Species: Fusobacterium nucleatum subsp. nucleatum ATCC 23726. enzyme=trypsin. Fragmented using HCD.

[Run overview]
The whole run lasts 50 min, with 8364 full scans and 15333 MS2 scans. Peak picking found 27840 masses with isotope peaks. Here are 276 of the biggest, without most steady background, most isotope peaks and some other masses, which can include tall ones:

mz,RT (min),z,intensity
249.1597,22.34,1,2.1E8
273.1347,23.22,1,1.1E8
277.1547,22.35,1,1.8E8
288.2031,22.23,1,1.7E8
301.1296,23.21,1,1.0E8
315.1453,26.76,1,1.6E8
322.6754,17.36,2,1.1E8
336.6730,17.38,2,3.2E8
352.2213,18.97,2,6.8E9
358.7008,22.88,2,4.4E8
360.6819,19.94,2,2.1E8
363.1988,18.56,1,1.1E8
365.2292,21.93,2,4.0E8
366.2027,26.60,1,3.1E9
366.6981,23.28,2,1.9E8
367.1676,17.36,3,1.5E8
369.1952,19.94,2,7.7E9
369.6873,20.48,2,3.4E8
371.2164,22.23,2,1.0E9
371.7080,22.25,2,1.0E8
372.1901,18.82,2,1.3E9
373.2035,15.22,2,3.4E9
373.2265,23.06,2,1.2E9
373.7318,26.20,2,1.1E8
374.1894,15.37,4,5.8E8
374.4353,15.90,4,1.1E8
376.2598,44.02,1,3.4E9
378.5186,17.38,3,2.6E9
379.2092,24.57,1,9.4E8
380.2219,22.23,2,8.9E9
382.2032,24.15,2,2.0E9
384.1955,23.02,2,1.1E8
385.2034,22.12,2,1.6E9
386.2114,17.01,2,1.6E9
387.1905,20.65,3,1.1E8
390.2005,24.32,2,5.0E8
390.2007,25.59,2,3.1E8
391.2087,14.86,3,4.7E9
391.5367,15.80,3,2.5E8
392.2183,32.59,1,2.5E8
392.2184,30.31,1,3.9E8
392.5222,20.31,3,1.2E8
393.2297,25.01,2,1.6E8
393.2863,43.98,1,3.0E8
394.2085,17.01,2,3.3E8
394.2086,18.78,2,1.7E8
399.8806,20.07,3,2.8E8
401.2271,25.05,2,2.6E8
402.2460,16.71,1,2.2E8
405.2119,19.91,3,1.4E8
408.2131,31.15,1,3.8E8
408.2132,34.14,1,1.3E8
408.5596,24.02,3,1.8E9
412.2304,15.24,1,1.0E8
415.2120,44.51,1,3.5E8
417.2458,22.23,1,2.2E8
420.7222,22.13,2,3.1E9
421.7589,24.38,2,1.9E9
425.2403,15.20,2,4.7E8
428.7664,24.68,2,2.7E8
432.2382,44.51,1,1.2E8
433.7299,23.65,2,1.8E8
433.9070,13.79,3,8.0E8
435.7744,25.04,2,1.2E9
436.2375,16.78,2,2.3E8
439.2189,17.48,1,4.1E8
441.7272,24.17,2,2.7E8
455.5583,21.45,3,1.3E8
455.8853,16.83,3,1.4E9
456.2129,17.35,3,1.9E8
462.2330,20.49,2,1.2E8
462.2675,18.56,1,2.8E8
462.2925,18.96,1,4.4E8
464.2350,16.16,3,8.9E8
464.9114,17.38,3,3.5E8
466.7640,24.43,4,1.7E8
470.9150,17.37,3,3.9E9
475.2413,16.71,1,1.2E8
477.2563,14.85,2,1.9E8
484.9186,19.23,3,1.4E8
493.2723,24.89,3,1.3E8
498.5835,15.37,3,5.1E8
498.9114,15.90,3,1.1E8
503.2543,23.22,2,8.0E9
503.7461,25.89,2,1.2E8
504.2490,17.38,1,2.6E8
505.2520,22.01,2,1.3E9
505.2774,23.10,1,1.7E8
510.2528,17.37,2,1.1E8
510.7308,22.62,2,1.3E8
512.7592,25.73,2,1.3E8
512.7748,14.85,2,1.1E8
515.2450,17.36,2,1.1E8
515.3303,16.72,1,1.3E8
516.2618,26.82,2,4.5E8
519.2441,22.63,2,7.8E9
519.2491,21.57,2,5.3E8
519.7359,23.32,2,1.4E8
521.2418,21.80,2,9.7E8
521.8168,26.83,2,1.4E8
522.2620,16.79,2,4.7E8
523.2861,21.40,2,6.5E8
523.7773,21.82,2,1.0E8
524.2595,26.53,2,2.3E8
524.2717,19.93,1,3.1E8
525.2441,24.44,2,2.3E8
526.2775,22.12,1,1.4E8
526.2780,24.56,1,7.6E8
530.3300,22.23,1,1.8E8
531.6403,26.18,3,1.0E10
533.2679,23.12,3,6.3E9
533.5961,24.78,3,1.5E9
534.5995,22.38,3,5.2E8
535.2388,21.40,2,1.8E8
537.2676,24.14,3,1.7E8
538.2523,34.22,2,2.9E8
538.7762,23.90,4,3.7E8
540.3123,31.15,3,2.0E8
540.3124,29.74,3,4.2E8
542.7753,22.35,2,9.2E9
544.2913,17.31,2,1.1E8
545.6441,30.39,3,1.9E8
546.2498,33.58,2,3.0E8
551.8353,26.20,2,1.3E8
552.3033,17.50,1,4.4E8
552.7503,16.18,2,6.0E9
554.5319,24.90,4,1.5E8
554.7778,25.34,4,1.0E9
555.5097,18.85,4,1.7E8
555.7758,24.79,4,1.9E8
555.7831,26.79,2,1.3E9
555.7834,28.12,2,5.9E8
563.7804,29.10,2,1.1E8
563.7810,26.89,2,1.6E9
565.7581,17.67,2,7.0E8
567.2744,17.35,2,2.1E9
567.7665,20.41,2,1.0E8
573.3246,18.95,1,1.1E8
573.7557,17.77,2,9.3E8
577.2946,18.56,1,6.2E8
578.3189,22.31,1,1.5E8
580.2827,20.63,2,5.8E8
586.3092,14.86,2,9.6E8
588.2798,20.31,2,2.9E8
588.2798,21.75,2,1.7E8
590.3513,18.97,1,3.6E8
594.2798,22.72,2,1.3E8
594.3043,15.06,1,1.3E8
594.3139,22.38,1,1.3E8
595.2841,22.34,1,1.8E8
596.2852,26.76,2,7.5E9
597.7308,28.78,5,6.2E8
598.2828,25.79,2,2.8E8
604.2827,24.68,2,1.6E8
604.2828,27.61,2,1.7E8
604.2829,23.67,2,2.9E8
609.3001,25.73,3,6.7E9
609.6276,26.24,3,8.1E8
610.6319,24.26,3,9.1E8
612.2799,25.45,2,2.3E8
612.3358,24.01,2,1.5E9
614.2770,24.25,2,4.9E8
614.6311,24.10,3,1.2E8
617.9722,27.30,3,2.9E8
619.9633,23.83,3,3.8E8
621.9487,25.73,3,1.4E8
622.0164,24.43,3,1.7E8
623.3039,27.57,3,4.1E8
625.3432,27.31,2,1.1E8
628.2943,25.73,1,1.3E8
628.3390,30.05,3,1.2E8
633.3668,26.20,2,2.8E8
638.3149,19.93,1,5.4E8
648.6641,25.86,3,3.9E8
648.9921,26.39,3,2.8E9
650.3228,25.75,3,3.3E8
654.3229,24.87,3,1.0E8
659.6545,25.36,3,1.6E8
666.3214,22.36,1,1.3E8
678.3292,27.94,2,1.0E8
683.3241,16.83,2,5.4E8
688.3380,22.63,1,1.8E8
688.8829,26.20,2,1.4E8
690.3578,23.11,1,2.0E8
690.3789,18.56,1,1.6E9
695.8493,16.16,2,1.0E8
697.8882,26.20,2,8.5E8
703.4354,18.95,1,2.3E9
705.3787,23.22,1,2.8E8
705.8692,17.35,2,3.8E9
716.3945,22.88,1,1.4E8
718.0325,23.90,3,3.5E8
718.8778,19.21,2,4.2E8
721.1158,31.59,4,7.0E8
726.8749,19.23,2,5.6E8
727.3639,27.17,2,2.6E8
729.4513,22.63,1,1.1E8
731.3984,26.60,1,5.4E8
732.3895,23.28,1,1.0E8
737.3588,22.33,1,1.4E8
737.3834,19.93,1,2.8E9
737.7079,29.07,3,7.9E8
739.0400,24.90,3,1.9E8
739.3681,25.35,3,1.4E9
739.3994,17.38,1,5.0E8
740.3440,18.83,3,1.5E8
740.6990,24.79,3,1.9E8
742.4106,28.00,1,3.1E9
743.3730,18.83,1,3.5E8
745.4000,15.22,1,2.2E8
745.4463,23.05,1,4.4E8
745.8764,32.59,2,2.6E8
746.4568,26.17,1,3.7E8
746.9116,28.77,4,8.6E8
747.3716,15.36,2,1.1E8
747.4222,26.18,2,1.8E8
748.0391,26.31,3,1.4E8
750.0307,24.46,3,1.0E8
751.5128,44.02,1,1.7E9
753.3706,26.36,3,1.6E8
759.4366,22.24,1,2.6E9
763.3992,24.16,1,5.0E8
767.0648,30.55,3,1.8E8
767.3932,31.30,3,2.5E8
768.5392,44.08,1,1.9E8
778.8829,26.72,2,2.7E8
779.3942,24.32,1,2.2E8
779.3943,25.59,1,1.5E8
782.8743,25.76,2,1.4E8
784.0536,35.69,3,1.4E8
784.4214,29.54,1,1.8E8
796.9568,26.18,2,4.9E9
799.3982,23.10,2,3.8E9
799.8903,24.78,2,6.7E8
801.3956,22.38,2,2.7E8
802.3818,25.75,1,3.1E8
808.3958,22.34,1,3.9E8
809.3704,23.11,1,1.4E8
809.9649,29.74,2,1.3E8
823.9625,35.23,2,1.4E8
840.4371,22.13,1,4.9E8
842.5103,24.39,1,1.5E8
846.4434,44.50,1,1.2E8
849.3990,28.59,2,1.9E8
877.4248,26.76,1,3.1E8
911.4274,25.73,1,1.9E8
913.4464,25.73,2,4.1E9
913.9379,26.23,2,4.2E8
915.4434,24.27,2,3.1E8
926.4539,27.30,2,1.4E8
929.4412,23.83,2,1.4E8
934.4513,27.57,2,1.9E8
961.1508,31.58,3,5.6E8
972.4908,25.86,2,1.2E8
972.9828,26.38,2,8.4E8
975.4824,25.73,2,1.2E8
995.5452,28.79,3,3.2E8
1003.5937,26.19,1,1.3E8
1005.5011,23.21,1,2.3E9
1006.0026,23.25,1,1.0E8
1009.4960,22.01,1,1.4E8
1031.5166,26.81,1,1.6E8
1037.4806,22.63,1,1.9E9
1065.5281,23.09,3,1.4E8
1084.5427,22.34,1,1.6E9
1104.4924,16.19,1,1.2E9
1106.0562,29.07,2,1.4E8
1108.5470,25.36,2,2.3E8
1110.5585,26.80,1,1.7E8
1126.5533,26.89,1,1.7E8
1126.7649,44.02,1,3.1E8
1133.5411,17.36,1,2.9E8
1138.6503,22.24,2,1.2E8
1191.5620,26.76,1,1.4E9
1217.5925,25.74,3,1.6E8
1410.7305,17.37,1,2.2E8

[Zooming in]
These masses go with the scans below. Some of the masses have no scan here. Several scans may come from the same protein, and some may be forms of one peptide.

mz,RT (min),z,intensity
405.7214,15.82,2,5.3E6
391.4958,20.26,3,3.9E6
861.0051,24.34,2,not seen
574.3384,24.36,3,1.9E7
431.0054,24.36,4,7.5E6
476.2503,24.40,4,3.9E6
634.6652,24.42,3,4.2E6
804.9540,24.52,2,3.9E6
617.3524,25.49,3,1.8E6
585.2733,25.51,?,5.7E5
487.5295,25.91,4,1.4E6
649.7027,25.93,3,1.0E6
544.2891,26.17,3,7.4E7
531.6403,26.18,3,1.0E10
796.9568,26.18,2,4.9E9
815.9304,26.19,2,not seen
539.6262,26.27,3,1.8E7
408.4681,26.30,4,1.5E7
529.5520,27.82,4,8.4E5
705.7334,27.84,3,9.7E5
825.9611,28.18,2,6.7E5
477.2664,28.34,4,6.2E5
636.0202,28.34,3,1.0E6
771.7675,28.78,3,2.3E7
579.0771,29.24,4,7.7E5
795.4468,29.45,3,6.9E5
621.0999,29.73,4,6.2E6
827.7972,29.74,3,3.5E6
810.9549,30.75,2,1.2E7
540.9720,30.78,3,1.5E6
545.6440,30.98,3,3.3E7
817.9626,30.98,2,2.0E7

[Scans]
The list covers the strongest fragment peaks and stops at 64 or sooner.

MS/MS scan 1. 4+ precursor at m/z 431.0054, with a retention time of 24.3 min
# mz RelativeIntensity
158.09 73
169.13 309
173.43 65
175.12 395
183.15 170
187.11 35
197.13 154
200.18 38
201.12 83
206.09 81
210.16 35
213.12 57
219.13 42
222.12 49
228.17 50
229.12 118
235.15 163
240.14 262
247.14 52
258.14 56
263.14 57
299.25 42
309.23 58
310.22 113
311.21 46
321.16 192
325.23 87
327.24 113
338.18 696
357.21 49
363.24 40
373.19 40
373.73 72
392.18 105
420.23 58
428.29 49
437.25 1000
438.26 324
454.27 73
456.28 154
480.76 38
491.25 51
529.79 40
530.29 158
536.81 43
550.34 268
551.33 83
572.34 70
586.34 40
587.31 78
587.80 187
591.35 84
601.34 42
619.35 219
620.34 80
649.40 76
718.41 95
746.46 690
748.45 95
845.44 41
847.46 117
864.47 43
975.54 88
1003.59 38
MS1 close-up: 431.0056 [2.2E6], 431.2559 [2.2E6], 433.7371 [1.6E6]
Ranking: {"KVVEYVEKPVIVYR": "99%"}
From: Major outer membrane protein (HMPREF0397_1003, D5RCR8)
Explained peaks: y1 = 175.12; y2 = 338.18; y3 = 437.25; y3++ = 219.13; y4 = 550.34; y5 = 649.40; y6 = 746.46; y6++ = 373.73; y8 = 1003.59; b2 = 228.17; b3 = 327.24; b4 = 456.28; b5 = 619.35; b6 = 718.41; b7 = 847.46; b8 = 975.54; b9++ = 536.81; b10++ = 586.34; y1-NH3 = 158.09; y2-NH3 = 321.16; y3-NH3 = 420.23; b2-H2O = 210.16; b3-H2O = 309.23; b3-NH3 = 310.22; b5-H2O = 601.34; a2 = 200.18; a3 = 299.25; a4 = 428.29; a5 = 591.35; int(PV-CO) = 169.13; int(PV) = 197.13; int(VE-CO) = 201.12; int(VE) = 229.12; int(YV-CO) = 235.15; int(EK-H2O) = 240.14; int(EK) = 258.14; int(YV) = 263.14; int(KPV) = 325.23; int(VEK) = 357.21; int(VEY) = 392.18; int(VEKP) = 454.27; int(VVEY) = 491.25

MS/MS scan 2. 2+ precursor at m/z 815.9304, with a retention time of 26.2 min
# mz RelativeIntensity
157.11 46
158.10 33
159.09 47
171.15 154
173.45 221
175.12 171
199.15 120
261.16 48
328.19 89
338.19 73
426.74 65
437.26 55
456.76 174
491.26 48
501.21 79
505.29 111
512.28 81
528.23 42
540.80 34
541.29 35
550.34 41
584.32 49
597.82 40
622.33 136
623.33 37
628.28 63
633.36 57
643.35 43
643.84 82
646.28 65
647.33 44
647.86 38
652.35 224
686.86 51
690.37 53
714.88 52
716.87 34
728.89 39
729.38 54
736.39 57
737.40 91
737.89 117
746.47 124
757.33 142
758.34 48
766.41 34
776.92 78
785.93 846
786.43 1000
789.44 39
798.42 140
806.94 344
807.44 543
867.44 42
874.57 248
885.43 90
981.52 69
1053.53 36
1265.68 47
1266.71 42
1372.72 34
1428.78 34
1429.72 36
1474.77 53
Relative to scan 1, the neutral mass is about 90.15 Da lighter. Shared peaks include that scan's y1, y2, y3, y4 and y6. Shifted by that mass: scan 1's b7 to 757.33 (b6 here).
Ranking: {"VVEYVEKPVIVYR plus a calcium ion in place of two protons (+37.947 Da), site not determined": "90%"}
From: Major outer membrane protein (HMPREF0397_1003, D5RCR8)
Explained peaks: y1 = 175.12; y2 = 338.19; y3 = 437.26; y4 = 550.34; y6 = 746.47; y7 = 874.57; y10++ = 652.35; y11++ = 716.87; y12++ = 766.41; b2 = 199.15; b3 = 328.19; b4 = 491.26; b6 = 757.33; b7 = 885.43; b10++ = 597.82; b12++ = 728.89; y1-H2O = 157.11; y1-NH3 = 158.10; y8-H2O++ = 512.28; y10-H2O++ = 643.35; y10-NH3++ = 643.84; a2 = 171.15; parent-H2O++ = 806.94; parent-NH3++ = 807.44

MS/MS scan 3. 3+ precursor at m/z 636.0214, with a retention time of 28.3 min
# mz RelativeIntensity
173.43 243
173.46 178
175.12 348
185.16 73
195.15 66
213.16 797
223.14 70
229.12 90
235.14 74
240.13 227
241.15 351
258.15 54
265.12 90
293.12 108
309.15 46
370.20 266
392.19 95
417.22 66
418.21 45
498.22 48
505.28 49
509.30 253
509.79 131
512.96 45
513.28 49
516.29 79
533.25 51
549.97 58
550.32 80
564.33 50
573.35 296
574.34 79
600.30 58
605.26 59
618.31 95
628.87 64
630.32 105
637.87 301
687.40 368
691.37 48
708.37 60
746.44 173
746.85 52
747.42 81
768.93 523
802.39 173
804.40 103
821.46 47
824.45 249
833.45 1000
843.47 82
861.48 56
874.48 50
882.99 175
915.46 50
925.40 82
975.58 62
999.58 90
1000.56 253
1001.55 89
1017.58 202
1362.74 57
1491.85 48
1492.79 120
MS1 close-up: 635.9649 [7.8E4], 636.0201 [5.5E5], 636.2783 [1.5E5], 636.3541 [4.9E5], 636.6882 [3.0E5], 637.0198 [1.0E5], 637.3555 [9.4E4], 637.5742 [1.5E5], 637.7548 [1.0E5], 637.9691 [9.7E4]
Ranking: {"(+42.01)-VVEYVEKPVIVYRDR": "85%"}
From: Major outer membrane protein (HMPREF0397_1003, D5RCR8)
Explained peaks: y1 = 175.12; y6 = 821.46; y8 = 1017.58; y8++ = 509.30; y9++ = 573.35; y10++ = 637.87; y11++ = 687.40; y12++ = 768.93; y12+++ = 512.96; y13++ = 833.45; y14++ = 882.99; b2 = 241.15; b3 = 370.20; y8-H2O = 999.58; y8-NH3 = 1000.56; y9-H2O++ = 564.33; y10-H2O++ = 628.87; y13-H2O++ = 824.45; y14-NH3++ = 874.48; b2-H2O = 223.14; a2 = 213.16; int(VE) = 229.12; int(EK-H2O) = 240.13; int(EK) = 258.15; int(EY-CO) = 265.12; int(EY) = 293.12; int(VEY) = 392.19

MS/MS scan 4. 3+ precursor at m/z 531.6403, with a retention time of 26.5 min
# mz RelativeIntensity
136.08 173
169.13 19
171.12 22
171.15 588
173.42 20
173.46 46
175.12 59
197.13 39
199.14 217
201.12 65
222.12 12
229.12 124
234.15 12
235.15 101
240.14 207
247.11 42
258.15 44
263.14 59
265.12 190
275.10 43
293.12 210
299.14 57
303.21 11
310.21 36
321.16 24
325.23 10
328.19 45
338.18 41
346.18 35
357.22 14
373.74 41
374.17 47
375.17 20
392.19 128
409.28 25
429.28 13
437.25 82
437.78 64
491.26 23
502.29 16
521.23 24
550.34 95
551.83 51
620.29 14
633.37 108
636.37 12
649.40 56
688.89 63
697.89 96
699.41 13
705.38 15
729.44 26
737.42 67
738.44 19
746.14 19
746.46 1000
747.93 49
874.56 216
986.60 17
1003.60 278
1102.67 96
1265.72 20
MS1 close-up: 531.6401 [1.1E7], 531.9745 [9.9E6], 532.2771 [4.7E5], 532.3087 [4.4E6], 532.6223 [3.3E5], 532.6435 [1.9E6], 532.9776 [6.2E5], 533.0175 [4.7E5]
Relative to scan 2, this peptide measures about 37.95 Da lighter. The peaks in common include that scan's b3, b4, y1, y2, y3, y4, y6 and y7. Moved by the same mass, divided by the ion's charge: scan 2's y10++ to 633.37, y11++ to 697.89.
Ranking: {"VVEYVEKPVIVYR": "99%"}
From: Major outer membrane protein (HMPREF0397_1003, D5RCR8)
Explained peaks: y1 = 175.12; y2 = 338.18; y3 = 437.25; y4 = 550.34; y5 = 649.40; y6 = 746.46; y6++ = 373.74; y7 = 874.56; y7++ = 437.78; y8 = 1003.60; y9 = 1102.67; y9++ = 551.83; y10 = 1265.72; y10++ = 633.37; y11++ = 697.89; b2 = 199.14; b3 = 328.19; b4 = 491.26; y2-NH3 = 321.16; y6-NH3 = 729.44; y11-H2O++ = 688.89; a2 = 171.15; int(PV-CO) = 169.13; int(PV) = 197.13; int(VE-CO) = 201.12; int(VE) = 229.12; int(YV-CO) = 235.15; int(EK-H2O) = 240.14; int(EK) = 258.15; int(YV) = 263.14; int(EY-CO) = 265.12; int(EY-H2O) = 275.10; int(EY) = 293.12; int(PVI) = 310.21; int(VEK) = 357.22; int(VEY-H2O) = 374.17; int(VEY) = 392.19; int(PVIV) = 409.28; int(EYVE) = 521.23; immonium Y = 136.08

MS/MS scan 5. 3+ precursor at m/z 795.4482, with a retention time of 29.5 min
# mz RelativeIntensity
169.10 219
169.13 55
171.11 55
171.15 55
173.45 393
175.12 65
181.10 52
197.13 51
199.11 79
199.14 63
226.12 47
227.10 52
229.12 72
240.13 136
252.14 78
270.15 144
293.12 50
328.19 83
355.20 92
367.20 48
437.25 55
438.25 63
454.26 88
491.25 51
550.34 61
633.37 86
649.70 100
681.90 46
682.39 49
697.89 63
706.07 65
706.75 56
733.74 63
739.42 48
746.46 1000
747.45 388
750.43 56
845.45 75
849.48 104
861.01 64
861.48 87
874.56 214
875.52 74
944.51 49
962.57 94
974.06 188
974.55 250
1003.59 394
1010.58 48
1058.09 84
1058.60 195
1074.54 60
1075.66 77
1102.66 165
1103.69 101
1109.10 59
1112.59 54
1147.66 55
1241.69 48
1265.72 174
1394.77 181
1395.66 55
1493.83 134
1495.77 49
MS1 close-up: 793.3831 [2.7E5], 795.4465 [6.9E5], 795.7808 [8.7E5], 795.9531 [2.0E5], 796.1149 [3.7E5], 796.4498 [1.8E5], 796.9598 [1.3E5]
Against scan 1, this peptide measures about 663.33 Da heavier. The peaks in common include that scan's y1, y3, y4, y6 and y8.
Ranking: {"APTPAPEKVVEYVEKPVIVYR": "99%"}
From: Major outer membrane protein (HMPREF0397_1003, D5RCR8)
Explained peaks: y1 = 175.12; y3 = 437.25; y4 = 550.34; y6 = 746.46; y7 = 874.56; y8 = 1003.59; y9 = 1102.66; y10 = 1265.72; y10++ = 633.37; y11 = 1394.77; y11++ = 697.89; y12 = 1493.83; y14++ = 861.01; y16++ = 974.06; y18++ = 1058.09; y19+++ = 739.42; b2 = 169.10; b3 = 270.15; b4 = 367.20; b18++ = 974.55; b3-H2O = 252.14; int(PT-CO) = 171.11; int(VV-CO) = 171.15; int(PT-H2O) = 181.10; int(PV) = 197.13; int(PT) = 199.11; int(VV) = 199.14; int(PE) = 227.10; int(VE) = 229.12; int(VVE) = 328.19; int(PEK) = 355.20; int(VVEY) = 491.25; y18++ M+1 = 1058.60

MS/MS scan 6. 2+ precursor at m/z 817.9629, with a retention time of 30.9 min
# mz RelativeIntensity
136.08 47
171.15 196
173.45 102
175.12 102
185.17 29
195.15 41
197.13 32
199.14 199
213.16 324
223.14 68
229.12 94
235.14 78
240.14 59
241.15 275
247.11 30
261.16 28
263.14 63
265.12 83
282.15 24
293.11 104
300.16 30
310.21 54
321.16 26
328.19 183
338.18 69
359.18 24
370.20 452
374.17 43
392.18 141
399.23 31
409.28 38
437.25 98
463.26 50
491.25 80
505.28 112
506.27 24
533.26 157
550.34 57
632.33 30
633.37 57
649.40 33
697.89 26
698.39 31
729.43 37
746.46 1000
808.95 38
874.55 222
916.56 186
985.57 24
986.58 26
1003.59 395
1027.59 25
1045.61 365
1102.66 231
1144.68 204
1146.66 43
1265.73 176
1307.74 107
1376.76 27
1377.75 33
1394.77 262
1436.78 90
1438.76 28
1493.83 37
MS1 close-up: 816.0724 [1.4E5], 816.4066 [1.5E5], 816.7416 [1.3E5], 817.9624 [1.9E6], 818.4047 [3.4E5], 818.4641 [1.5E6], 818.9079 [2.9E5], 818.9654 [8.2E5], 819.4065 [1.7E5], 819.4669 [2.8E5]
Against scan 4, this peptide measures about 42.01 Da heavier. Shared peaks include scan 4's y5, y6, y7, y8, y9, y10, y10++ and y11++. Moved by the same mass: that scan's b2 to 241.15, b3 to 370.20, b4 to 533.26.
Ranking: {"(+42.01)-VVEYVEKPVIVYR": "85%"}
From: Major outer membrane protein (HMPREF0397_1003, D5RCR8)
Explained peaks: y1 = 175.12; y2 = 338.18; y3 = 437.25; y4 = 550.34; y5 = 649.40; y6 = 746.46; y7 = 874.55; y8 = 1003.59; y9 = 1102.66; y10 = 1265.73; y10++ = 633.37; y11 = 1394.77; y11++ = 697.89; y12 = 1493.83; b2 = 241.15; b3 = 370.20; b4 = 533.26; b5 = 632.33; y2-NH3 = 321.16; y6-NH3 = 729.43; y8-NH3 = 986.58; y11-H2O = 1376.76; y11-NH3 = 1377.75; b2-H2O = 223.14; a2 = 213.16; parent-H2O++ = 808.95; int(PV) = 197.13; int(VE) = 229.12; int(YV-CO) = 235.14; int(YV) = 263.14; int(EY-CO) = 265.12; int(EY) = 293.11; int(PVI) = 310.21; int(VEY-H2O) = 374.17; int(VEY) = 392.18; int(PVIV) = 409.28; int(VEYV) = 491.25; immonium Y = 136.08; y11++ M+1 = 698.39

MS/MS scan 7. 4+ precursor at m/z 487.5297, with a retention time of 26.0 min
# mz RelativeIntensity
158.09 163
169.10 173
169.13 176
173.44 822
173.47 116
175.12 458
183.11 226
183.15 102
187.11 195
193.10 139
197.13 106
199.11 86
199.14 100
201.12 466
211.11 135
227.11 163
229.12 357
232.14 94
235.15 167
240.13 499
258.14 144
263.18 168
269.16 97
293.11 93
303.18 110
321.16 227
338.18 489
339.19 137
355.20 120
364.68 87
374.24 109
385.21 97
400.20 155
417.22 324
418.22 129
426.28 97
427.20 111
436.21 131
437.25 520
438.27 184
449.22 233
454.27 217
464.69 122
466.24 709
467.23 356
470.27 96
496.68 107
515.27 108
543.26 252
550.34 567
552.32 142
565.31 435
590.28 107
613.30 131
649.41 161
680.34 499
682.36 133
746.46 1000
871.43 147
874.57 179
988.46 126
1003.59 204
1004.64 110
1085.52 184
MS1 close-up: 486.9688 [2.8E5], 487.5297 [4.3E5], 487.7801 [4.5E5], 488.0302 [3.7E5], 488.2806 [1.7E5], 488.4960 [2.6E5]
Relative to scan 1, this peptide measures about 226.10 Da heavier. Recurring here: that scan's y1, y2, y3, y4, y5, y6 and y8. Shifted by that mass: that scan's b2 to 454.27 (b4 here).
Ranking: {"PEKVVEYVEKPVIVYR": "99%"}
From: Major outer membrane protein (HMPREF0397_1003, D5RCR8)
Explained peaks: y1 = 175.12; y2 = 338.18; y3 = 437.25; y4 = 550.34; y5 = 649.41; y6 = 746.46; y8 = 1003.59; b2 = 227.11; b3 = 355.20; b4 = 454.27; y1-NH3 = 158.09; y2-NH3 = 321.16; b3-H2O++ = 169.10; a2 = 199.11

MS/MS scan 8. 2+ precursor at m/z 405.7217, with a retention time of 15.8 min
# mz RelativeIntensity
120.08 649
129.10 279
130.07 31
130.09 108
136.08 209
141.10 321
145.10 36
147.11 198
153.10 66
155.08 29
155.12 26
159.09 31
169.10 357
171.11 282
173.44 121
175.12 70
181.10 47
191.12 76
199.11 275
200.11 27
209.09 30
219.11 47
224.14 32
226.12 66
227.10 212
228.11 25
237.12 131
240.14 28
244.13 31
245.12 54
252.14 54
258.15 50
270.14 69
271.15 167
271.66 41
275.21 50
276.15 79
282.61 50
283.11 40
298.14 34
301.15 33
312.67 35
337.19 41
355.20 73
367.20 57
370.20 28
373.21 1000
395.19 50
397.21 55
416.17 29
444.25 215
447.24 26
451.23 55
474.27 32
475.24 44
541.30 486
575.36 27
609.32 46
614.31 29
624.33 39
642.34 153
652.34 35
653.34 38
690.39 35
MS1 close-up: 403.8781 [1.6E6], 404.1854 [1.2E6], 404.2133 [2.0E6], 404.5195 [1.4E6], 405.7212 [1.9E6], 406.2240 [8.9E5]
Compared with scan 5, the neutral mass is about 1573.89 Da lighter. The peaks in common include scan 5's b2, b3 and b4. Moved by the same mass, divided by the ion's charge: that scan's y18++ to 271.15 (y5++ here).
Ranking: {"APTPAPEK": "99%"}
From: Major outer membrane protein (HMPREF0397_1003, D5RCR8)
Explained peaks: y1 = 147.11; y2 = 276.15; y3 = 373.21; y4 = 444.25; y5 = 541.30; y5++ = 271.15; y6 = 642.34; y7++ = 370.20; b2 = 169.10; b3 = 270.14; b4 = 367.20; y1-H2O = 129.10; y1-NH3 = 130.09; y2-H2O = 258.15; y3-H2O = 355.20; y6-H2O = 624.33; y6-H2O++ = 312.67; b3-H2O = 252.14; a2 = 141.10; parent-NH3++ = 397.21; int(PT-CO) = 171.11; int(PT-H2O) = 181.10; int(PT) = 199.11; int(PE-H2O) = 209.09; int(PE) = 227.10; int(APE) = 298.14; int(PAPE) = 395.19

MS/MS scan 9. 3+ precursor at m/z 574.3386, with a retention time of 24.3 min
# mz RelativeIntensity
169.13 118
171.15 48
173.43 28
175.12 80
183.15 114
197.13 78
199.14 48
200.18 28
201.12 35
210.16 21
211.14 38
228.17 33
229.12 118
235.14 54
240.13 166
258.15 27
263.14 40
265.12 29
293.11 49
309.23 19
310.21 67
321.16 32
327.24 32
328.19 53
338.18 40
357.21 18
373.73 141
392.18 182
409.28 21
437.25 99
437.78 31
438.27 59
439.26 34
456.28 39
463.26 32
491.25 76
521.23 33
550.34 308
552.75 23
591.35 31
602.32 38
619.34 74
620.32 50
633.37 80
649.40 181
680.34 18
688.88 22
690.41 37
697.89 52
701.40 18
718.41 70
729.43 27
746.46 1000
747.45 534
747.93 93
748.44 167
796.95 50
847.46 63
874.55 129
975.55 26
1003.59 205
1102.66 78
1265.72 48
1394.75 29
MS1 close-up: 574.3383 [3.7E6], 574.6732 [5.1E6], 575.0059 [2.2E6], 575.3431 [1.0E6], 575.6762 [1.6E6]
The same neutral mass as scan 1, at another charge and at about the same time. The peaks in common include that scan's y1, y2, y3, y4, y5, y6, y6++ and y8.
Ranking: {"KVVEYVEKPVIVYR": "99%"}
From: Major outer membrane protein (HMPREF0397_1003, D5RCR8)
Explained peaks: y1 = 175.12; y2 = 338.18; y3 = 437.25; y4 = 550.34; y5 = 649.40; y6 = 746.46; y6++ = 373.73; y7 = 874.55; y7++ = 437.78; y8 = 1003.59; y9 = 1102.66; y10 = 1265.72; y10++ = 633.37; y11++ = 697.89; y13++ = 796.95; b2 = 228.17; b3 = 327.24; b4 = 456.28; b5 = 619.34; b6 = 718.41; b7 = 847.46; b8 = 975.55; y2-NH3 = 321.16; y6-NH3 = 729.43; y11-H2O++ = 688.88; b2-H2O = 210.16; b2-NH3 = 211.14; b3-H2O = 309.23; b3-NH3 = 310.21; b4-H2O = 438.27; b4-NH3 = 439.26; b5-NH3 = 602.32; a2 = 200.18; a5 = 591.35; int(PV-CO) = 169.13; int(VV-CO) = 171.15; int(PV) = 197.13; int(VV) = 199.14; int(VE-CO) = 201.12; int(VE) = 229.12; int(YV-CO) = 235.14; int(EK-H2O) = 240.13; int(EK) = 258.15; int(YV) = 263.14; int(EY-CO) = 265.12; int(EY) = 293.11; int(VVE) = 328.19; int(VEK) = 357.21; int(VEY) = 392.18; int(PVIV) = 409.28; int(VVEY) = 491.25

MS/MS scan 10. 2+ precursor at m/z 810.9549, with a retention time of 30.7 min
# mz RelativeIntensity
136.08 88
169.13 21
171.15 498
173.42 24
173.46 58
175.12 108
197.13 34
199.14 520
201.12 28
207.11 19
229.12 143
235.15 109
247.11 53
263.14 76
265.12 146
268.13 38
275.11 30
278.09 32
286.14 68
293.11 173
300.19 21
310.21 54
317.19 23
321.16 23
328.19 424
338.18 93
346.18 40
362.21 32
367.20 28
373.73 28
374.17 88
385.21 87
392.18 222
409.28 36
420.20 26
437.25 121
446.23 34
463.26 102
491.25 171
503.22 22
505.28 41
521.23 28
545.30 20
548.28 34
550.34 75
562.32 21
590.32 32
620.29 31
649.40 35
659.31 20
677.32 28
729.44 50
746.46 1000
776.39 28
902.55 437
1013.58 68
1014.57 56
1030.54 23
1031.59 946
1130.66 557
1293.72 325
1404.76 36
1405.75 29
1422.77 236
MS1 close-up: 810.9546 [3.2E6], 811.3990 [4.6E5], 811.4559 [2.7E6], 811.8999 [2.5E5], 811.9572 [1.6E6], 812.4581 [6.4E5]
Relative to scan 4, this peptide measures about 28.00 Da heavier. The peaks in common include that scan's b3, b4, y1, y2, y3, y4, y6 and y6++. Moved by the same mass: that scan's y7 to 902.55, y8 to 1031.59, y9 to 1130.66, y10 to 1293.72.
Ranking: {"VVEYVEK(+27.99)PVIVYR": "90%"}
From: Major outer membrane protein (HMPREF0397_1003, D5RCR8)
Explained peaks: y1 = 175.12; y2 = 338.18; y3 = 437.25; y4 = 550.34; y6 = 746.46; y6++ = 373.73; y7 = 902.55; y8 = 1031.59; y9 = 1130.66; y10 = 1293.72; y11 = 1422.77; b2 = 199.14; b3 = 328.19; b4 = 491.25; b5 = 590.32; y2-NH3 = 321.16; y6-NH3 = 729.44; y8-H2O = 1013.58; y8-NH3 = 1014.57; y11-H2O = 1404.76; y11-NH3 = 1405.75; a2 = 171.15; a3 = 300.19; a4 = 463.26; int(PV-CO) = 169.13; int(PV) = 197.13; int(VE-CO) = 201.12; int(VE) = 229.12; int(YV-CO) = 235.15; int(YV) = 263.14; int(EY-CO) = 265.12; int(EK(+27.99)-H2O) = 268.13; int(EY-H2O) = 275.11; int(EK(+27.99)) = 286.14; int(EY) = 293.11; int(PVI) = 310.21; int(VEK(+27.99)-H2O) = 367.20; int(VEY-H2O) = 374.17; int(VEK(+27.99)) = 385.21; int(VEY) = 392.18; int(PVIV) = 409.28; int(EYVE) = 521.23; immonium Y = 136.08

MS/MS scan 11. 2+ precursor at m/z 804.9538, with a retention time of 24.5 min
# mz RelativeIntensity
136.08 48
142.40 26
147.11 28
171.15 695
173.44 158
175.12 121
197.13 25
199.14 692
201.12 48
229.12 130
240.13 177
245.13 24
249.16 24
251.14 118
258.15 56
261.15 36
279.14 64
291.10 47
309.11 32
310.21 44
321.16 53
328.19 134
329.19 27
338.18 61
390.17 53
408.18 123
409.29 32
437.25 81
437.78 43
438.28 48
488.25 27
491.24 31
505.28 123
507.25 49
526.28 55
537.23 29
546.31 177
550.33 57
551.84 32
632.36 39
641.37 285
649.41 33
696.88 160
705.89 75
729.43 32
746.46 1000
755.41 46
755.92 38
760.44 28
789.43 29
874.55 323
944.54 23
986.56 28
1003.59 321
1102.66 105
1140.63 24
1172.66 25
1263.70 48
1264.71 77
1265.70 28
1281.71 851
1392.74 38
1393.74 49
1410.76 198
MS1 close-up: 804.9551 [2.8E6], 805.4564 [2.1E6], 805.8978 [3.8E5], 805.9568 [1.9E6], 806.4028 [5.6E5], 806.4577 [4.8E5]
Ranking: none found

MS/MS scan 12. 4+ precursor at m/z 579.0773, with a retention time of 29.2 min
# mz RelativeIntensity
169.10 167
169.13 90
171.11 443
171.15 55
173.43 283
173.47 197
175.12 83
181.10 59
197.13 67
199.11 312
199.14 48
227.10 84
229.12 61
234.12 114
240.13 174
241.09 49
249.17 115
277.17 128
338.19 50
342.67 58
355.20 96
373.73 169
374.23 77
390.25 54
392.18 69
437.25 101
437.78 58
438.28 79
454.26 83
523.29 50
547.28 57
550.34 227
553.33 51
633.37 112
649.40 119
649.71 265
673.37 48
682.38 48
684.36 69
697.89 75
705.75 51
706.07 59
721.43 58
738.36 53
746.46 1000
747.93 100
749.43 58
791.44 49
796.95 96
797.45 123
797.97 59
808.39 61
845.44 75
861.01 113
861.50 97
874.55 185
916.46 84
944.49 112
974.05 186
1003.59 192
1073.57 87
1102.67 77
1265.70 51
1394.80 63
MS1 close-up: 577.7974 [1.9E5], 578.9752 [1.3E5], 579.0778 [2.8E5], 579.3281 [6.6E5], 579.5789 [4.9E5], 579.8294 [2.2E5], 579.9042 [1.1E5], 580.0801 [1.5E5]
Compared with scan 5, the neutral mass is about 71.04 Da lighter. Shared peaks include that scan's y7, y8, y9, y10, y10++, y11++, y14++ and y16++. Shifted by that mass: scan 5's b3 to 199.11 (b2 here).
Ranking: {"PTPAPEKVVEYVEKPVIVYR": "99%"}
From: Major outer membrane protein (HMPREF0397_1003, D5RCR8)
Explained peaks: y1 = 175.12; y2 = 338.19; y3 = 437.25; y4 = 550.34; y5 = 649.40; y6 = 746.46; y6++ = 373.73; y7 = 874.55; y7++ = 437.78; y8 = 1003.59; y9 = 1102.67; y10 = 1265.70; y10++ = 633.37; y11++ = 697.89; y13++ = 796.95; y14++ = 861.01; y16++ = 974.05; y16+++ = 649.71; b2 = 199.11; b14+++ = 523.29; b2-H2O = 181.10; a2 = 171.11; int(PA) = 169.10; int(PV-CO) = 169.13; int(PV) = 197.13; int(VV) = 199.14; int(PE) = 227.10; int(VE) = 229.12; int(PEK) = 355.20; int(VEY) = 392.18; int(PEKV) = 454.26; int(PEKVV) = 553.33; int(PEKVVE) = 682.38; y13++ M+1 = 797.45

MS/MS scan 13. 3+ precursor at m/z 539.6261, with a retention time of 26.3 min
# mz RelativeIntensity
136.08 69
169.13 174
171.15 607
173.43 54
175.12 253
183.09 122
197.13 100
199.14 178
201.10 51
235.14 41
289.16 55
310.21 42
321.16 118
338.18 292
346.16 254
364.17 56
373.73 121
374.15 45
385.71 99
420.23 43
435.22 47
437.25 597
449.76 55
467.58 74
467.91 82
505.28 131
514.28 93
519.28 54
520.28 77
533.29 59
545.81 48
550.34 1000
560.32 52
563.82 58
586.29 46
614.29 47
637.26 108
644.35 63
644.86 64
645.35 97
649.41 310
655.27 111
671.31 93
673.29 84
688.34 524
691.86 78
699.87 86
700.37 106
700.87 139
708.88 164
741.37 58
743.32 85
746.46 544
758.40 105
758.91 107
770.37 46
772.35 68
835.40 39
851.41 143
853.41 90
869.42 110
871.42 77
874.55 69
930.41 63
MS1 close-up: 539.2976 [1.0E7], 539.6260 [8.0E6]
Relative to scan 4, this peptide measures about 23.96 Da heavier. Recurring here: scan 4's y1, y2, y3, y4, y5, y6, y6++ and y7. Moved by the same mass, divided by the ion's charge: that scan's y9++ to 563.82, y10++ to 645.35.
Ranking: {"VVEYVEKPVIVYR with an aluminium ion in place of three protons (+23.958 Da); the site is not settled": "90%"}
From: Major outer membrane protein (HMPREF0397_1003, D5RCR8)
Explained peaks: y1 = 175.12; y2 = 338.18; y3 = 437.25; y4 = 550.34; y5 = 649.41; y6 = 746.46; y6++ = 373.73; y7 = 874.55; y8++ = 514.28; y9++ = 563.82; y10++ = 645.35; b2 = 199.14; b6 = 743.32; b7 = 871.42; y2-NH3 = 321.16; y3-NH3 = 420.23; y8-H2O++ = 505.28; y11-H2O++ = 700.87; b7-H2O = 853.41; a2 = 171.15; int(PV-CO) = 169.13; int(PV) = 197.13; int(PVI) = 310.21; immonium Y = 136.08

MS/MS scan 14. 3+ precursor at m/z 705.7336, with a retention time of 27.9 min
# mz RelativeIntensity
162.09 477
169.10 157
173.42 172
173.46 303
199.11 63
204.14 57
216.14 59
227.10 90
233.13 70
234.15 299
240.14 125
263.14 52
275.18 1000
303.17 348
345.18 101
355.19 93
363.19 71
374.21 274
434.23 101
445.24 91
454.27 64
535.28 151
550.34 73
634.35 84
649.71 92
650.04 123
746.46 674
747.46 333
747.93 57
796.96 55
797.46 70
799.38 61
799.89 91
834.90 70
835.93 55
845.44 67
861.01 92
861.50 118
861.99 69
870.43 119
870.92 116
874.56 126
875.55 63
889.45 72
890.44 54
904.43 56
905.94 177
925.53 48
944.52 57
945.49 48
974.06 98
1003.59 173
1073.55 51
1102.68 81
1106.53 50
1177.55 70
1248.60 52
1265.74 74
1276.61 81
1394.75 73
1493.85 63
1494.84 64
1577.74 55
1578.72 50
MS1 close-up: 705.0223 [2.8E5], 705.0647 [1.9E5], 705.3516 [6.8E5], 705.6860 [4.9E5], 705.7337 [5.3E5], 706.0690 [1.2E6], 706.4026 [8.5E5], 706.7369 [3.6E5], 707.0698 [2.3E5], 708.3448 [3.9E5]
Against scan 7, this peptide measures about 168.09 Da heavier. Recurring here: that scan's y4, y6 and y8.
Ranking: {"PAPEKVVEYVEKPVIVYR": "99%"}
From: Major outer membrane protein (HMPREF0397_1003, D5RCR8)
Explained peaks: y4 = 550.34; y6 = 746.46; y7 = 874.56; y8 = 1003.59; y9 = 1102.68; y10 = 1265.74; y11 = 1394.75; y12 = 1493.85; y13++ = 796.96; y14++ = 861.01; y15++ = 925.53; y16++ = 974.06; y16+++ = 649.71; b2 = 169.10; b6-NH3++ = 303.17; y16+++ M+1 = 650.04; y13++ M+1 = 797.46

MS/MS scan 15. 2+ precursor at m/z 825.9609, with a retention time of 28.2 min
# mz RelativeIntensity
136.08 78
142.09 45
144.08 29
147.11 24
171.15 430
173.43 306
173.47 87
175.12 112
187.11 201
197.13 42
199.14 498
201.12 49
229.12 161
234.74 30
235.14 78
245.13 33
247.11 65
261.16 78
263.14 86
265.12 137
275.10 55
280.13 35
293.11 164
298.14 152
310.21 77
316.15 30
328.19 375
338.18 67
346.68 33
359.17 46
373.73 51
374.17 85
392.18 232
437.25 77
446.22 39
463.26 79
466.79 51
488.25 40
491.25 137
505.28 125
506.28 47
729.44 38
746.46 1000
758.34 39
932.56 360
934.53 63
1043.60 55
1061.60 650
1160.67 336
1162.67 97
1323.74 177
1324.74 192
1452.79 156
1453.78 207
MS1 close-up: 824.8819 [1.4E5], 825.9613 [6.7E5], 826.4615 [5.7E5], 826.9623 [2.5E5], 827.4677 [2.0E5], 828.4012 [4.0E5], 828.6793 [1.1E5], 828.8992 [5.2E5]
Against scan 4, this peptide measures about 58.01 Da heavier. The peaks in common include scan 4's b2, b3, b4, y1, y2, y3, y6 and y6++. Moved by the same mass, divided by the ion's charge: scan 4's y7 to 932.56, y7++ to 466.79, y8 to 1061.60, y9 to 1160.67, y10 to 1323.74.
Ranking: {"VVEYVEK(+58.01)PVIVYR": "75%"}
From: Major outer membrane protein (HMPREF0397_1003, D5RCR8), if the peptide is right
Explained peaks: y1 = 175.12; y2 = 338.18; y3 = 437.25; y6 = 746.46; y6++ = 373.73; y7 = 932.56; y7++ = 466.79; y8 = 1061.60; y9 = 1160.67; y10 = 1323.74; y11 = 1452.79; b2 = 199.14; b3 = 328.19; b4 = 491.25; y6-NH3 = 729.44; y8-H2O = 1043.60; a2 = 171.15; a4 = 463.26; int(PV) = 197.13; int(VE-CO) = 201.12; int(VE) = 229.12; int(EY-CO) = 265.12; int(EY-H2O) = 275.10; int(EY) = 293.11; int(EK(+58.01)-H2O) = 298.14; int(EK(+58.01)) = 316.15; int(VEY-H2O) = 374.17; int(VEY) = 392.18; immonium Y = 136.08; y10 M+1 = 1324.74

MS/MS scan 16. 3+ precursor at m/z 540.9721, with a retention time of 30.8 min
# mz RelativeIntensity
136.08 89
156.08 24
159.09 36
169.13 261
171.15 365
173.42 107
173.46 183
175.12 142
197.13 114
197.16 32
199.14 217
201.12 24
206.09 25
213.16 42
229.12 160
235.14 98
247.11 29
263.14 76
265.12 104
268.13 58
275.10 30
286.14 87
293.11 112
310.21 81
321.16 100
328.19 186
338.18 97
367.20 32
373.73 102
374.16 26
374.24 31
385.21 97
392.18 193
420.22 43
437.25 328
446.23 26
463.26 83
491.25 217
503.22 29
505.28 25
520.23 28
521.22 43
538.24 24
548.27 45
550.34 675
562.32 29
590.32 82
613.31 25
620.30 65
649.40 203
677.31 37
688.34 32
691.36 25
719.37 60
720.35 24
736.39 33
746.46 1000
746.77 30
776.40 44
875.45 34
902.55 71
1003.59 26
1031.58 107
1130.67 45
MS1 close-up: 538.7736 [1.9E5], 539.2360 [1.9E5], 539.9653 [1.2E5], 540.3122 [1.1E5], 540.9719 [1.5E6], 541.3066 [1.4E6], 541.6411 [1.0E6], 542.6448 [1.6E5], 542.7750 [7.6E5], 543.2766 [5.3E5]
The same neutral mass as scan 10, at another charge and at about the same time. Shared peaks include that scan's y2, y3, y4, y6, y6++, y7, y8 and y9.
Ranking: {"VVEYVEK(+27.99)PVIVYR": "90%"}
From: Major outer membrane protein (HMPREF0397_1003, D5RCR8)
Explained peaks: y1 = 175.12; y2 = 338.18; y3 = 437.25; y4 = 550.34; y5 = 649.40; y6 = 746.46; y6++ = 373.73; y7 = 902.55; y8 = 1031.58; y9 = 1130.67; b2 = 199.14; b3 = 328.19; b4 = 491.25; b5 = 590.32; b6 = 719.37; b7 = 875.45; y2-NH3 = 321.16; y3-NH3 = 420.22; a2 = 171.15; a4 = 463.26; int(PV-CO) = 169.13; int(PV) = 197.13; int(VE-CO) = 201.12; int(VI) = 213.16; int(VE) = 229.12; int(YV-CO) = 235.14; int(YV) = 263.14; int(EY-CO) = 265.12; int(EK(+27.99)-H2O) = 268.13; int(EK(+27.99)) = 286.14; int(EY) = 293.11; int(PVI) = 310.21; int(VEK(+27.99)) = 385.21; int(VEY) = 392.18; int(EYVE) = 521.22; int(YVEK(+27.99)) = 548.27; immonium Y = 136.08

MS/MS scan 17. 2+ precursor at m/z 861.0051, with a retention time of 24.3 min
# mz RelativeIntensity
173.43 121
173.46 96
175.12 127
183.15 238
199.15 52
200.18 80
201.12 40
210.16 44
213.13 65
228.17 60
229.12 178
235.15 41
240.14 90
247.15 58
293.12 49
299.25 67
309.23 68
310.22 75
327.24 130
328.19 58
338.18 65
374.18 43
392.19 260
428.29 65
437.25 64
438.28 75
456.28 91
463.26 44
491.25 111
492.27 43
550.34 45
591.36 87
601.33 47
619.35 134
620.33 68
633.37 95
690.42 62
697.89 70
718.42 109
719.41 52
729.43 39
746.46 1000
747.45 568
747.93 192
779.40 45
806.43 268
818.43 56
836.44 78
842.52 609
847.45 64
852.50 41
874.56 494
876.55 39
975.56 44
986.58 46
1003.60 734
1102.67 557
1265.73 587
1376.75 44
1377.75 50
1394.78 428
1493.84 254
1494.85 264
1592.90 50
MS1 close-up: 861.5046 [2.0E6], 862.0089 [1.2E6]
Same neutral mass as scan 9, at another charge and at about the same time. The peaks in common include that scan's y4, y6, y7, y8, y9, y10, y10++ and y11++.
Ranking: {"KVVEYVEKPVIVYR": "99%"}
From: Major outer membrane protein (HMPREF0397_1003, D5RCR8)
Explained peaks: y1 = 175.12; y2 = 338.18; y3 = 437.25; y4 = 550.34; y6 = 746.46; y7 = 874.56; y8 = 1003.60; y9 = 1102.67; y10 = 1265.73; y10++ = 633.37; y11 = 1394.78; y11++ = 697.89; y12 = 1493.84; b2 = 228.17; b3 = 327.24; b4 = 456.28; b5 = 619.35; b6 = 718.42; b8 = 975.56; y6-NH3 = 729.43; y8-NH3 = 986.58; y11-NH3 = 1377.75; b2-H2O = 210.16; b3-H2O = 309.23; b3-NH3 = 310.22; b4-H2O = 438.28; a2 = 200.18; a3 = 299.25; a4 = 428.29; a5 = 591.36; a6 = 690.42; parent-NH3++ = 852.50; int(VV) = 199.15; int(VE-CO) = 201.12; int(VE) = 229.12; int(EY) = 293.12; int(VVE) = 328.19; int(VEY) = 392.19; int(VVEY) = 491.25; y12 M+1 = 1494.85

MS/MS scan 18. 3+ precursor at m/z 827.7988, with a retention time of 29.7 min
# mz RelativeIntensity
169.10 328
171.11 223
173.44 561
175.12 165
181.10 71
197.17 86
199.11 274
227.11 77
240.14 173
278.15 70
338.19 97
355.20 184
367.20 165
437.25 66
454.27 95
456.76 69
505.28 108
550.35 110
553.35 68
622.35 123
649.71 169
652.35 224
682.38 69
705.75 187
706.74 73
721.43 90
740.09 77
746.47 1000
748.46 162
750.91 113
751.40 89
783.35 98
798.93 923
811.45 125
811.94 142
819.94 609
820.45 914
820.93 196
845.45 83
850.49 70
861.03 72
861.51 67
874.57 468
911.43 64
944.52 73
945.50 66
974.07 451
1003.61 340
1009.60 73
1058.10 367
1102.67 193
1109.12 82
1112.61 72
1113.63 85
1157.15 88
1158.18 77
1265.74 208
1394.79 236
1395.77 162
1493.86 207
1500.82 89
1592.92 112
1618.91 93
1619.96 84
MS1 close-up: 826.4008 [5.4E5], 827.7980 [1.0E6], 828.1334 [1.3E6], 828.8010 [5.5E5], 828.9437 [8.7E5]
Relative to scan 5, this peptide measures about 97.05 Da heavier. Recurring here: that scan's y8, y9, y10, y11, y12, y14++, y16++ and y18++. Shifted by that mass: scan 5's b3 to 367.20 (b4 here).
Ranking: {"PAPTPAPEKVVEYVEKPVIVYR": "99%"}
From: Major outer membrane protein (HMPREF0397_1003, D5RCR8)
Explained peaks: y1 = 175.12; y2 = 338.19; y3 = 437.25; y4 = 550.35; y6 = 746.47; y7 = 874.57; y8 = 1003.61; y9 = 1102.67; y10 = 1265.74; y11 = 1394.79; y12 = 1493.86; y13 = 1592.92; y14++ = 861.03; y16++ = 974.07; y17++ = 1009.60; y18++ = 1058.10; y20++ = 1157.15; b2 = 169.10; b4 = 367.20; int(PEK) = 355.20; int(PEKV) = 454.27; int(PEKVV) = 553.35; int(PEKVVE) = 682.38

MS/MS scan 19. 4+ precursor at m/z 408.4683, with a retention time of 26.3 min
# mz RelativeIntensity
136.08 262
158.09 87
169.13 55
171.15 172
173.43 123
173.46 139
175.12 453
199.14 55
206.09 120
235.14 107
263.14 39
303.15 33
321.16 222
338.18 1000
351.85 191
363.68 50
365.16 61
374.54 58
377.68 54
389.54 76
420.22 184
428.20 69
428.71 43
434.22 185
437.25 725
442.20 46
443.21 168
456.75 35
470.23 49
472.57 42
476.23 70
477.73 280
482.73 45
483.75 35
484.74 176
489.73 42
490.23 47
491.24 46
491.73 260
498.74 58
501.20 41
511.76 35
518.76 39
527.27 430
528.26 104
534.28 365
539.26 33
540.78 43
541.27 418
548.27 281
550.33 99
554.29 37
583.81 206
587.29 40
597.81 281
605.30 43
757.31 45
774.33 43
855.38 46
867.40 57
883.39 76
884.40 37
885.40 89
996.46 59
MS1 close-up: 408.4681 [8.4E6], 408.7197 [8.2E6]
Same neutral mass as scan 2, in a different charge state and at about the same time. Shared peaks include that scan's b2, b10++, y1, y2 and y3.
Ranking: {"VVEYVEKPVIVYR plus a calcium ion in place of two protons (+37.947 Da), site not determined": "90%"}
From: Major outer membrane protein (HMPREF0397_1003, D5RCR8)
Explained peaks: y1 = 175.12; y2 = 338.18; y3 = 437.25; b2 = 199.14; b6 = 757.31; b7 = 885.40; b7++ = 443.21; b8++ = 491.73; b9++ = 541.27; b10++ = 597.81; y1-NH3 = 158.09; y2-NH3 = 321.16; b7-H2O = 867.40; a2 = 171.15; int(YV-CO) = 235.14; int(YV) = 263.14; immonium Y = 136.08

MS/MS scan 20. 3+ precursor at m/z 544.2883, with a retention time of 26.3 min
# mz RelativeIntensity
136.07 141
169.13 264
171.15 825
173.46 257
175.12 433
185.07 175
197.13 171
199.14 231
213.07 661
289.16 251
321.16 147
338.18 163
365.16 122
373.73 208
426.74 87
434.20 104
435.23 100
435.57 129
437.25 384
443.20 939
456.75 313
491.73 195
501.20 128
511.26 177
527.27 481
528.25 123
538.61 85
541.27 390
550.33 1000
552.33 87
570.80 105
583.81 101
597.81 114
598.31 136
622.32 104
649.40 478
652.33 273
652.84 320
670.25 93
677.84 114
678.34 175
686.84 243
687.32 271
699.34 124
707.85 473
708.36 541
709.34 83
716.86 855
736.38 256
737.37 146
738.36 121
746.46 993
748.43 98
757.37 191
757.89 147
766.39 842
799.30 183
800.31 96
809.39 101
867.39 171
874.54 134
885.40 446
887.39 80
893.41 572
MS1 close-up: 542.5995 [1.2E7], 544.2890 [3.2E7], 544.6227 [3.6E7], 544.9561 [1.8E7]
The same neutral mass as scan 19, at another charge and at about the same time. The peaks in common include that scan's b7, b7++, b8++, b9++, b10++, y1, y2 and y3.
Ranking: {"VVEYVEKPVIVYR with a calcium ion in place of two protons (+37.947 Da); the site is not settled": "90%"}
From: Major outer membrane protein (HMPREF0397_1003, D5RCR8)
Explained peaks: y1 = 175.12; y2 = 338.18; y3 = 437.25; y4 = 550.33; y5 = 649.40; y6 = 746.46; y6++ = 373.73; y7 = 874.54; y9++ = 570.80; y10++ = 652.33; y10+++ = 435.23; y11++ = 716.86; y12++ = 766.39; y12+++ = 511.26; b2 = 199.14; b7 = 885.40; b7++ = 443.20; b8++ = 491.73; b9++ = 541.27; b10++ = 597.81; y2-NH3 = 321.16; y11-H2O++ = 707.85; y11-NH3++ = 708.36; y12-NH3++ = 757.89; b7-H2O = 867.39; b7-H2O++ = 434.20; a2 = 171.15; parent-NH3+++ = 538.61; int(PV-CO) = 169.13; int(PV) = 197.13; immonium Y = 136.07; y10+++ M+1 = 435.57; b10++ M+1 = 598.31; y10++ M+1 = 652.84

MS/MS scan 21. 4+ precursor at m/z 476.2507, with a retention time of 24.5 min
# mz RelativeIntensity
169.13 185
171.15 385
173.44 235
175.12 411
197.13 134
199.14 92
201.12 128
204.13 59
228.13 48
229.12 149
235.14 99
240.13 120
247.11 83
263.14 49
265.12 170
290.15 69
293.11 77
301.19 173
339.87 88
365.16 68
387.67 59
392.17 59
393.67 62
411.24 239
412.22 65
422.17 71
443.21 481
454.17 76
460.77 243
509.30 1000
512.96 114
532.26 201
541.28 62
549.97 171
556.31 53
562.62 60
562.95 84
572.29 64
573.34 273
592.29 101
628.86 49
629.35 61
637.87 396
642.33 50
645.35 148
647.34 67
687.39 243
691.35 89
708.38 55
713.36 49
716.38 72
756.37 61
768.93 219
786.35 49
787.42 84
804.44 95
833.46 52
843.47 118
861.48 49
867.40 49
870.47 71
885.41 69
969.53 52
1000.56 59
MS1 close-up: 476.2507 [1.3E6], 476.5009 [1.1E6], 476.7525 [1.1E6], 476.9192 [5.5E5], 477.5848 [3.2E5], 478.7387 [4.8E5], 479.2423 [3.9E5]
Relative to scan 2, the neutral mass is about 271.13 Da heavier. Recurring here: that scan's b2, b7 and y1. Shifted by that mass: that scan's y3 to 708.38 (y5 here).
Ranking: {"VVEYVEKPVIVYRDR, carrying a calcium ion in place of two protons (+37.947 Da) at an undetermined site": "90%"}
From: Major outer membrane protein (HMPREF0397_1003, D5RCR8)
Explained peaks: y1 = 175.12; y2 = 290.15; y5 = 708.38; y6++ = 411.24; y7++ = 460.77; y8++ = 509.30; y8+++ = 339.87; y9++ = 573.34; y10++ = 637.87; y11++ = 687.39; y12++ = 768.93; y12+++ = 512.96; b2 = 199.14; b7 = 885.41; b7++ = 443.21; b11++ = 647.34; y4-NH3 = 592.29; y5-NH3 = 691.35; y6-NH3 = 804.44; y8-NH3 = 1000.56; y10-H2O++ = 628.86; y10-NH3++ = 629.35; b7-H2O = 867.40; b9-H2O++ = 532.26; a2 = 171.15; int(PV-CO) = 169.13; int(PV) = 197.13; int(VE-CO) = 201.12; int(VE) = 229.12; int(YV-CO) = 235.14; int(YV) = 263.14

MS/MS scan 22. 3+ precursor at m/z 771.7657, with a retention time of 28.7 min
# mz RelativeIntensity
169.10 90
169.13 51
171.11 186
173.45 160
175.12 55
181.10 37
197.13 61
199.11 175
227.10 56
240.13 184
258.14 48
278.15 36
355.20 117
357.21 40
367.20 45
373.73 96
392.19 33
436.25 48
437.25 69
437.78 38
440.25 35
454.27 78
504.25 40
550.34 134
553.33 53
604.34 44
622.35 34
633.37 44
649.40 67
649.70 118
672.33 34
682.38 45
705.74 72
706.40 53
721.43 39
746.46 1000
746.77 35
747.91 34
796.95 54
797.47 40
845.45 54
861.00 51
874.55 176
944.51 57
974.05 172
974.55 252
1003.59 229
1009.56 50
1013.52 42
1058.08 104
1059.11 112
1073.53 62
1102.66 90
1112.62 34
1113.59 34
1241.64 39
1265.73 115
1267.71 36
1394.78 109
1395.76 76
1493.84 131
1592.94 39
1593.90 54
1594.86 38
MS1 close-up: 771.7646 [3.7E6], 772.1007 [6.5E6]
Same neutral mass as scan 12, in a different charge state. Recurring here: scan 12's y7, y7++, y8, y9, y10++, y13++, y14++ and y16++.
Ranking: {"PTPAPEKVVEYVEKPVIVYR": "99%"}
From: Major outer membrane protein (HMPREF0397_1003, D5RCR8)
Explained peaks: y1 = 175.12; y3 = 437.25; y4 = 550.34; y5 = 649.40; y6 = 746.46; y6++ = 373.73; y7 = 874.55; y7++ = 437.78; y8 = 1003.59; y9 = 1102.66; y10 = 1265.73; y10++ = 633.37; y11 = 1394.78; y12 = 1493.84; y13++ = 796.95; y14++ = 861.00; y16++ = 974.05; y17++ = 1009.56; y18++ = 1058.08; y18+++ = 705.74; b2 = 199.11; b4 = 367.20; b2-H2O = 181.10; b3-H2O = 278.15; a2 = 171.11; int(PA) = 169.10; int(PV-CO) = 169.13; int(PV) = 197.13; int(PE) = 227.10; int(EK-H2O) = 240.13; int(EK) = 258.14; int(PEK) = 355.20; int(EKV) = 357.21; int(PEKV) = 454.27; int(PEKVVE) = 682.38; y16++ M+1 = 974.55

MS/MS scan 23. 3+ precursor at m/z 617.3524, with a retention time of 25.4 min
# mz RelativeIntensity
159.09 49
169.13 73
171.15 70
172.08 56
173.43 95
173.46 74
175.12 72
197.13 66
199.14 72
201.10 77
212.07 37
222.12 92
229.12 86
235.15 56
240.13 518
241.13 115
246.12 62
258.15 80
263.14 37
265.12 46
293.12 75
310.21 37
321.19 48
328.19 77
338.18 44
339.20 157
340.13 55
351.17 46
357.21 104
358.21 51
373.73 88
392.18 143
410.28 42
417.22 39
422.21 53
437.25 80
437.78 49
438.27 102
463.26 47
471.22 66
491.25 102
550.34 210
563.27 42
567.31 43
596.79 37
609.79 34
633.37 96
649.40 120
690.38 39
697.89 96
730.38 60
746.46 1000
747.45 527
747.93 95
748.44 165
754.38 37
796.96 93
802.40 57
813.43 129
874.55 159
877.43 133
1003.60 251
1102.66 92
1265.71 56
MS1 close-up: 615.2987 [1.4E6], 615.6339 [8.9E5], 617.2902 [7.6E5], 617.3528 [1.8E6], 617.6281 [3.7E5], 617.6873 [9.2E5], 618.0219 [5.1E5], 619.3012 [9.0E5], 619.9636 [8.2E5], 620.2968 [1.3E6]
Relative to scan 7, the neutral mass is about 97.05 Da lighter. Shared peaks include that scan's y1, y2, y3, y4, y5, y6 and y8. Shifted by that mass: scan 7's b3 to 258.15 (b2 here), b4 to 357.21 (b3 here).
Ranking: {"EKVVEYVEKPVIVYR": "99%"}
From: Major outer membrane protein (HMPREF0397_1003, D5RCR8)
Explained peaks: y1 = 175.12; y2 = 338.18; y3 = 437.25; y4 = 550.34; y5 = 649.40; y6 = 746.46; y6++ = 373.73; y7 = 874.55; y7++ = 437.78; y8 = 1003.60; y9 = 1102.66; y10 = 1265.71; y10++ = 633.37; y11++ = 697.89; y13++ = 796.96; b2 = 258.15; b3 = 357.21; b2-H2O = 240.13; b3-H2O = 339.20; b4-H2O = 438.27; b5-H2O = 567.31; b6-H2O = 730.38; b13-H2O++ = 747.93; b13-NH3++ = 748.44; int(PV-CO) = 169.13; int(VV-CO) = 171.15; int(PV) = 197.13; int(VV) = 199.14; int(VE) = 229.12; int(YV-CO) = 235.15; int(YV) = 263.14; int(EY-CO) = 265.12; int(EY) = 293.12; int(PVI) = 310.21; int(VVE) = 328.19; int(VEY) = 392.18; int(VVEY) = 491.25

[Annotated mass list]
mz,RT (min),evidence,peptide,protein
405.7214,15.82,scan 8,APTPAPEK,Major outer membrane protein (D5RCR8)
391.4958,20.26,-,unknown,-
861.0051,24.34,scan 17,KVVEYVEKPVIVYR,Major outer membrane protein (D5RCR8)
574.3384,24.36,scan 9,KVVEYVEKPVIVYR,Major outer membrane protein (D5RCR8)
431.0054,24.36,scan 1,KVVEYVEKPVIVYR,Major outer membrane protein (D5RCR8)
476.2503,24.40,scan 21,"VVEYVEKPVIVYRDR, carrying a calcium ion in place of two protons (+37.947 Da) at an undetermined site",Major outer membrane protein (D5RCR8)
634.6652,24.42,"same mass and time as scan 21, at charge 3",VVEYVEKPVIVYRDR with a calcium ion in place of two protons (+37.947 Da); the site is not settled,Major outer membrane protein (D5RCR8)
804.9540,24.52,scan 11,unknown,-
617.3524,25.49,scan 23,EKVVEYVEKPVIVYR,Major outer membrane protein (D5RCR8)
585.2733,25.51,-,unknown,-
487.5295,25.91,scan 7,PEKVVEYVEKPVIVYR,Major outer membrane protein (D5RCR8)
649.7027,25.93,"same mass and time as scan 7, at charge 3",PEKVVEYVEKPVIVYR,Major outer membrane protein (D5RCR8)
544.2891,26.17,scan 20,VVEYVEKPVIVYR with a calcium ion in place of two protons (+37.947 Da); the site is not settled,Major outer membrane protein (D5RCR8)
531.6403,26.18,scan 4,VVEYVEKPVIVYR,Major outer membrane protein (D5RCR8)
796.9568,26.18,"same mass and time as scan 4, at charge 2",VVEYVEKPVIVYR,Major outer membrane protein (D5RCR8)
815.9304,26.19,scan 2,"VVEYVEKPVIVYR plus a calcium ion in place of two protons (+37.947 Da), site not determined",Major outer membrane protein (D5RCR8)
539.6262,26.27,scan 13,"VVEYVEKPVIVYR plus an aluminium ion in place of three protons (+23.958 Da), site not determined",Major outer membrane protein (D5RCR8)
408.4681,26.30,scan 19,"VVEYVEKPVIVYR, carrying a calcium ion in place of two protons (+37.947 Da) at an undetermined site",Major outer membrane protein (D5RCR8)
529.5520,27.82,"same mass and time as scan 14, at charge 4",PAPEKVVEYVEKPVIVYR,Major outer membrane protein (D5RCR8)
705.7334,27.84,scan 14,PAPEKVVEYVEKPVIVYR,Major outer membrane protein (D5RCR8)
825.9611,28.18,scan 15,VVEYVEK(+58.01)PVIVYR (uncertain),"Major outer membrane protein (D5RCR8), if the peptide is right"
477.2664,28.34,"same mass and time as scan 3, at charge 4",(+42.01)-VVEYVEKPVIVYRDR,Major outer membrane protein (D5RCR8)
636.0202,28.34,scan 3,(+42.01)-VVEYVEKPVIVYRDR,Major outer membrane protein (D5RCR8)
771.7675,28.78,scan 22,PTPAPEKVVEYVEKPVIVYR,Major outer membrane protein (D5RCR8)
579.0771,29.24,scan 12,PTPAPEKVVEYVEKPVIVYR,Major outer membrane protein (D5RCR8)
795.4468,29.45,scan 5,APTPAPEKVVEYVEKPVIVYR,Major outer membrane protein (D5RCR8)
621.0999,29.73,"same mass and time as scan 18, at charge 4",PAPTPAPEKVVEYVEKPVIVYR,Major outer membrane protein (D5RCR8)
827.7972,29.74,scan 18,PAPTPAPEKVVEYVEKPVIVYR,Major outer membrane protein (D5RCR8)
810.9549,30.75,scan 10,VVEYVEK(+27.99)PVIVYR,Major outer membrane protein (D5RCR8)
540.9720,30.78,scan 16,VVEYVEK(+27.99)PVIVYR,Major outer membrane protein (D5RCR8)
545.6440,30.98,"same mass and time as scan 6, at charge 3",(+42.01)-VVEYVEKPVIVYR,Major outer membrane protein (D5RCR8)
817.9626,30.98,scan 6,(+42.01)-VVEYVEKPVIVYR,Major outer membrane protein (D5RCR8)

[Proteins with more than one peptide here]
- Scans 1, 2, 3, 4, 5, 6, 7, 8, 9, 10, 12, 13, 14, 16, 17, 18, 19, 20, 21, 22 and 23: 10 peptides of Major outer membrane protein (HMPREF0397_1003, D5RCR8). These scans cover residues 25-48 of its 368 residues. Scan 15 may belong here too.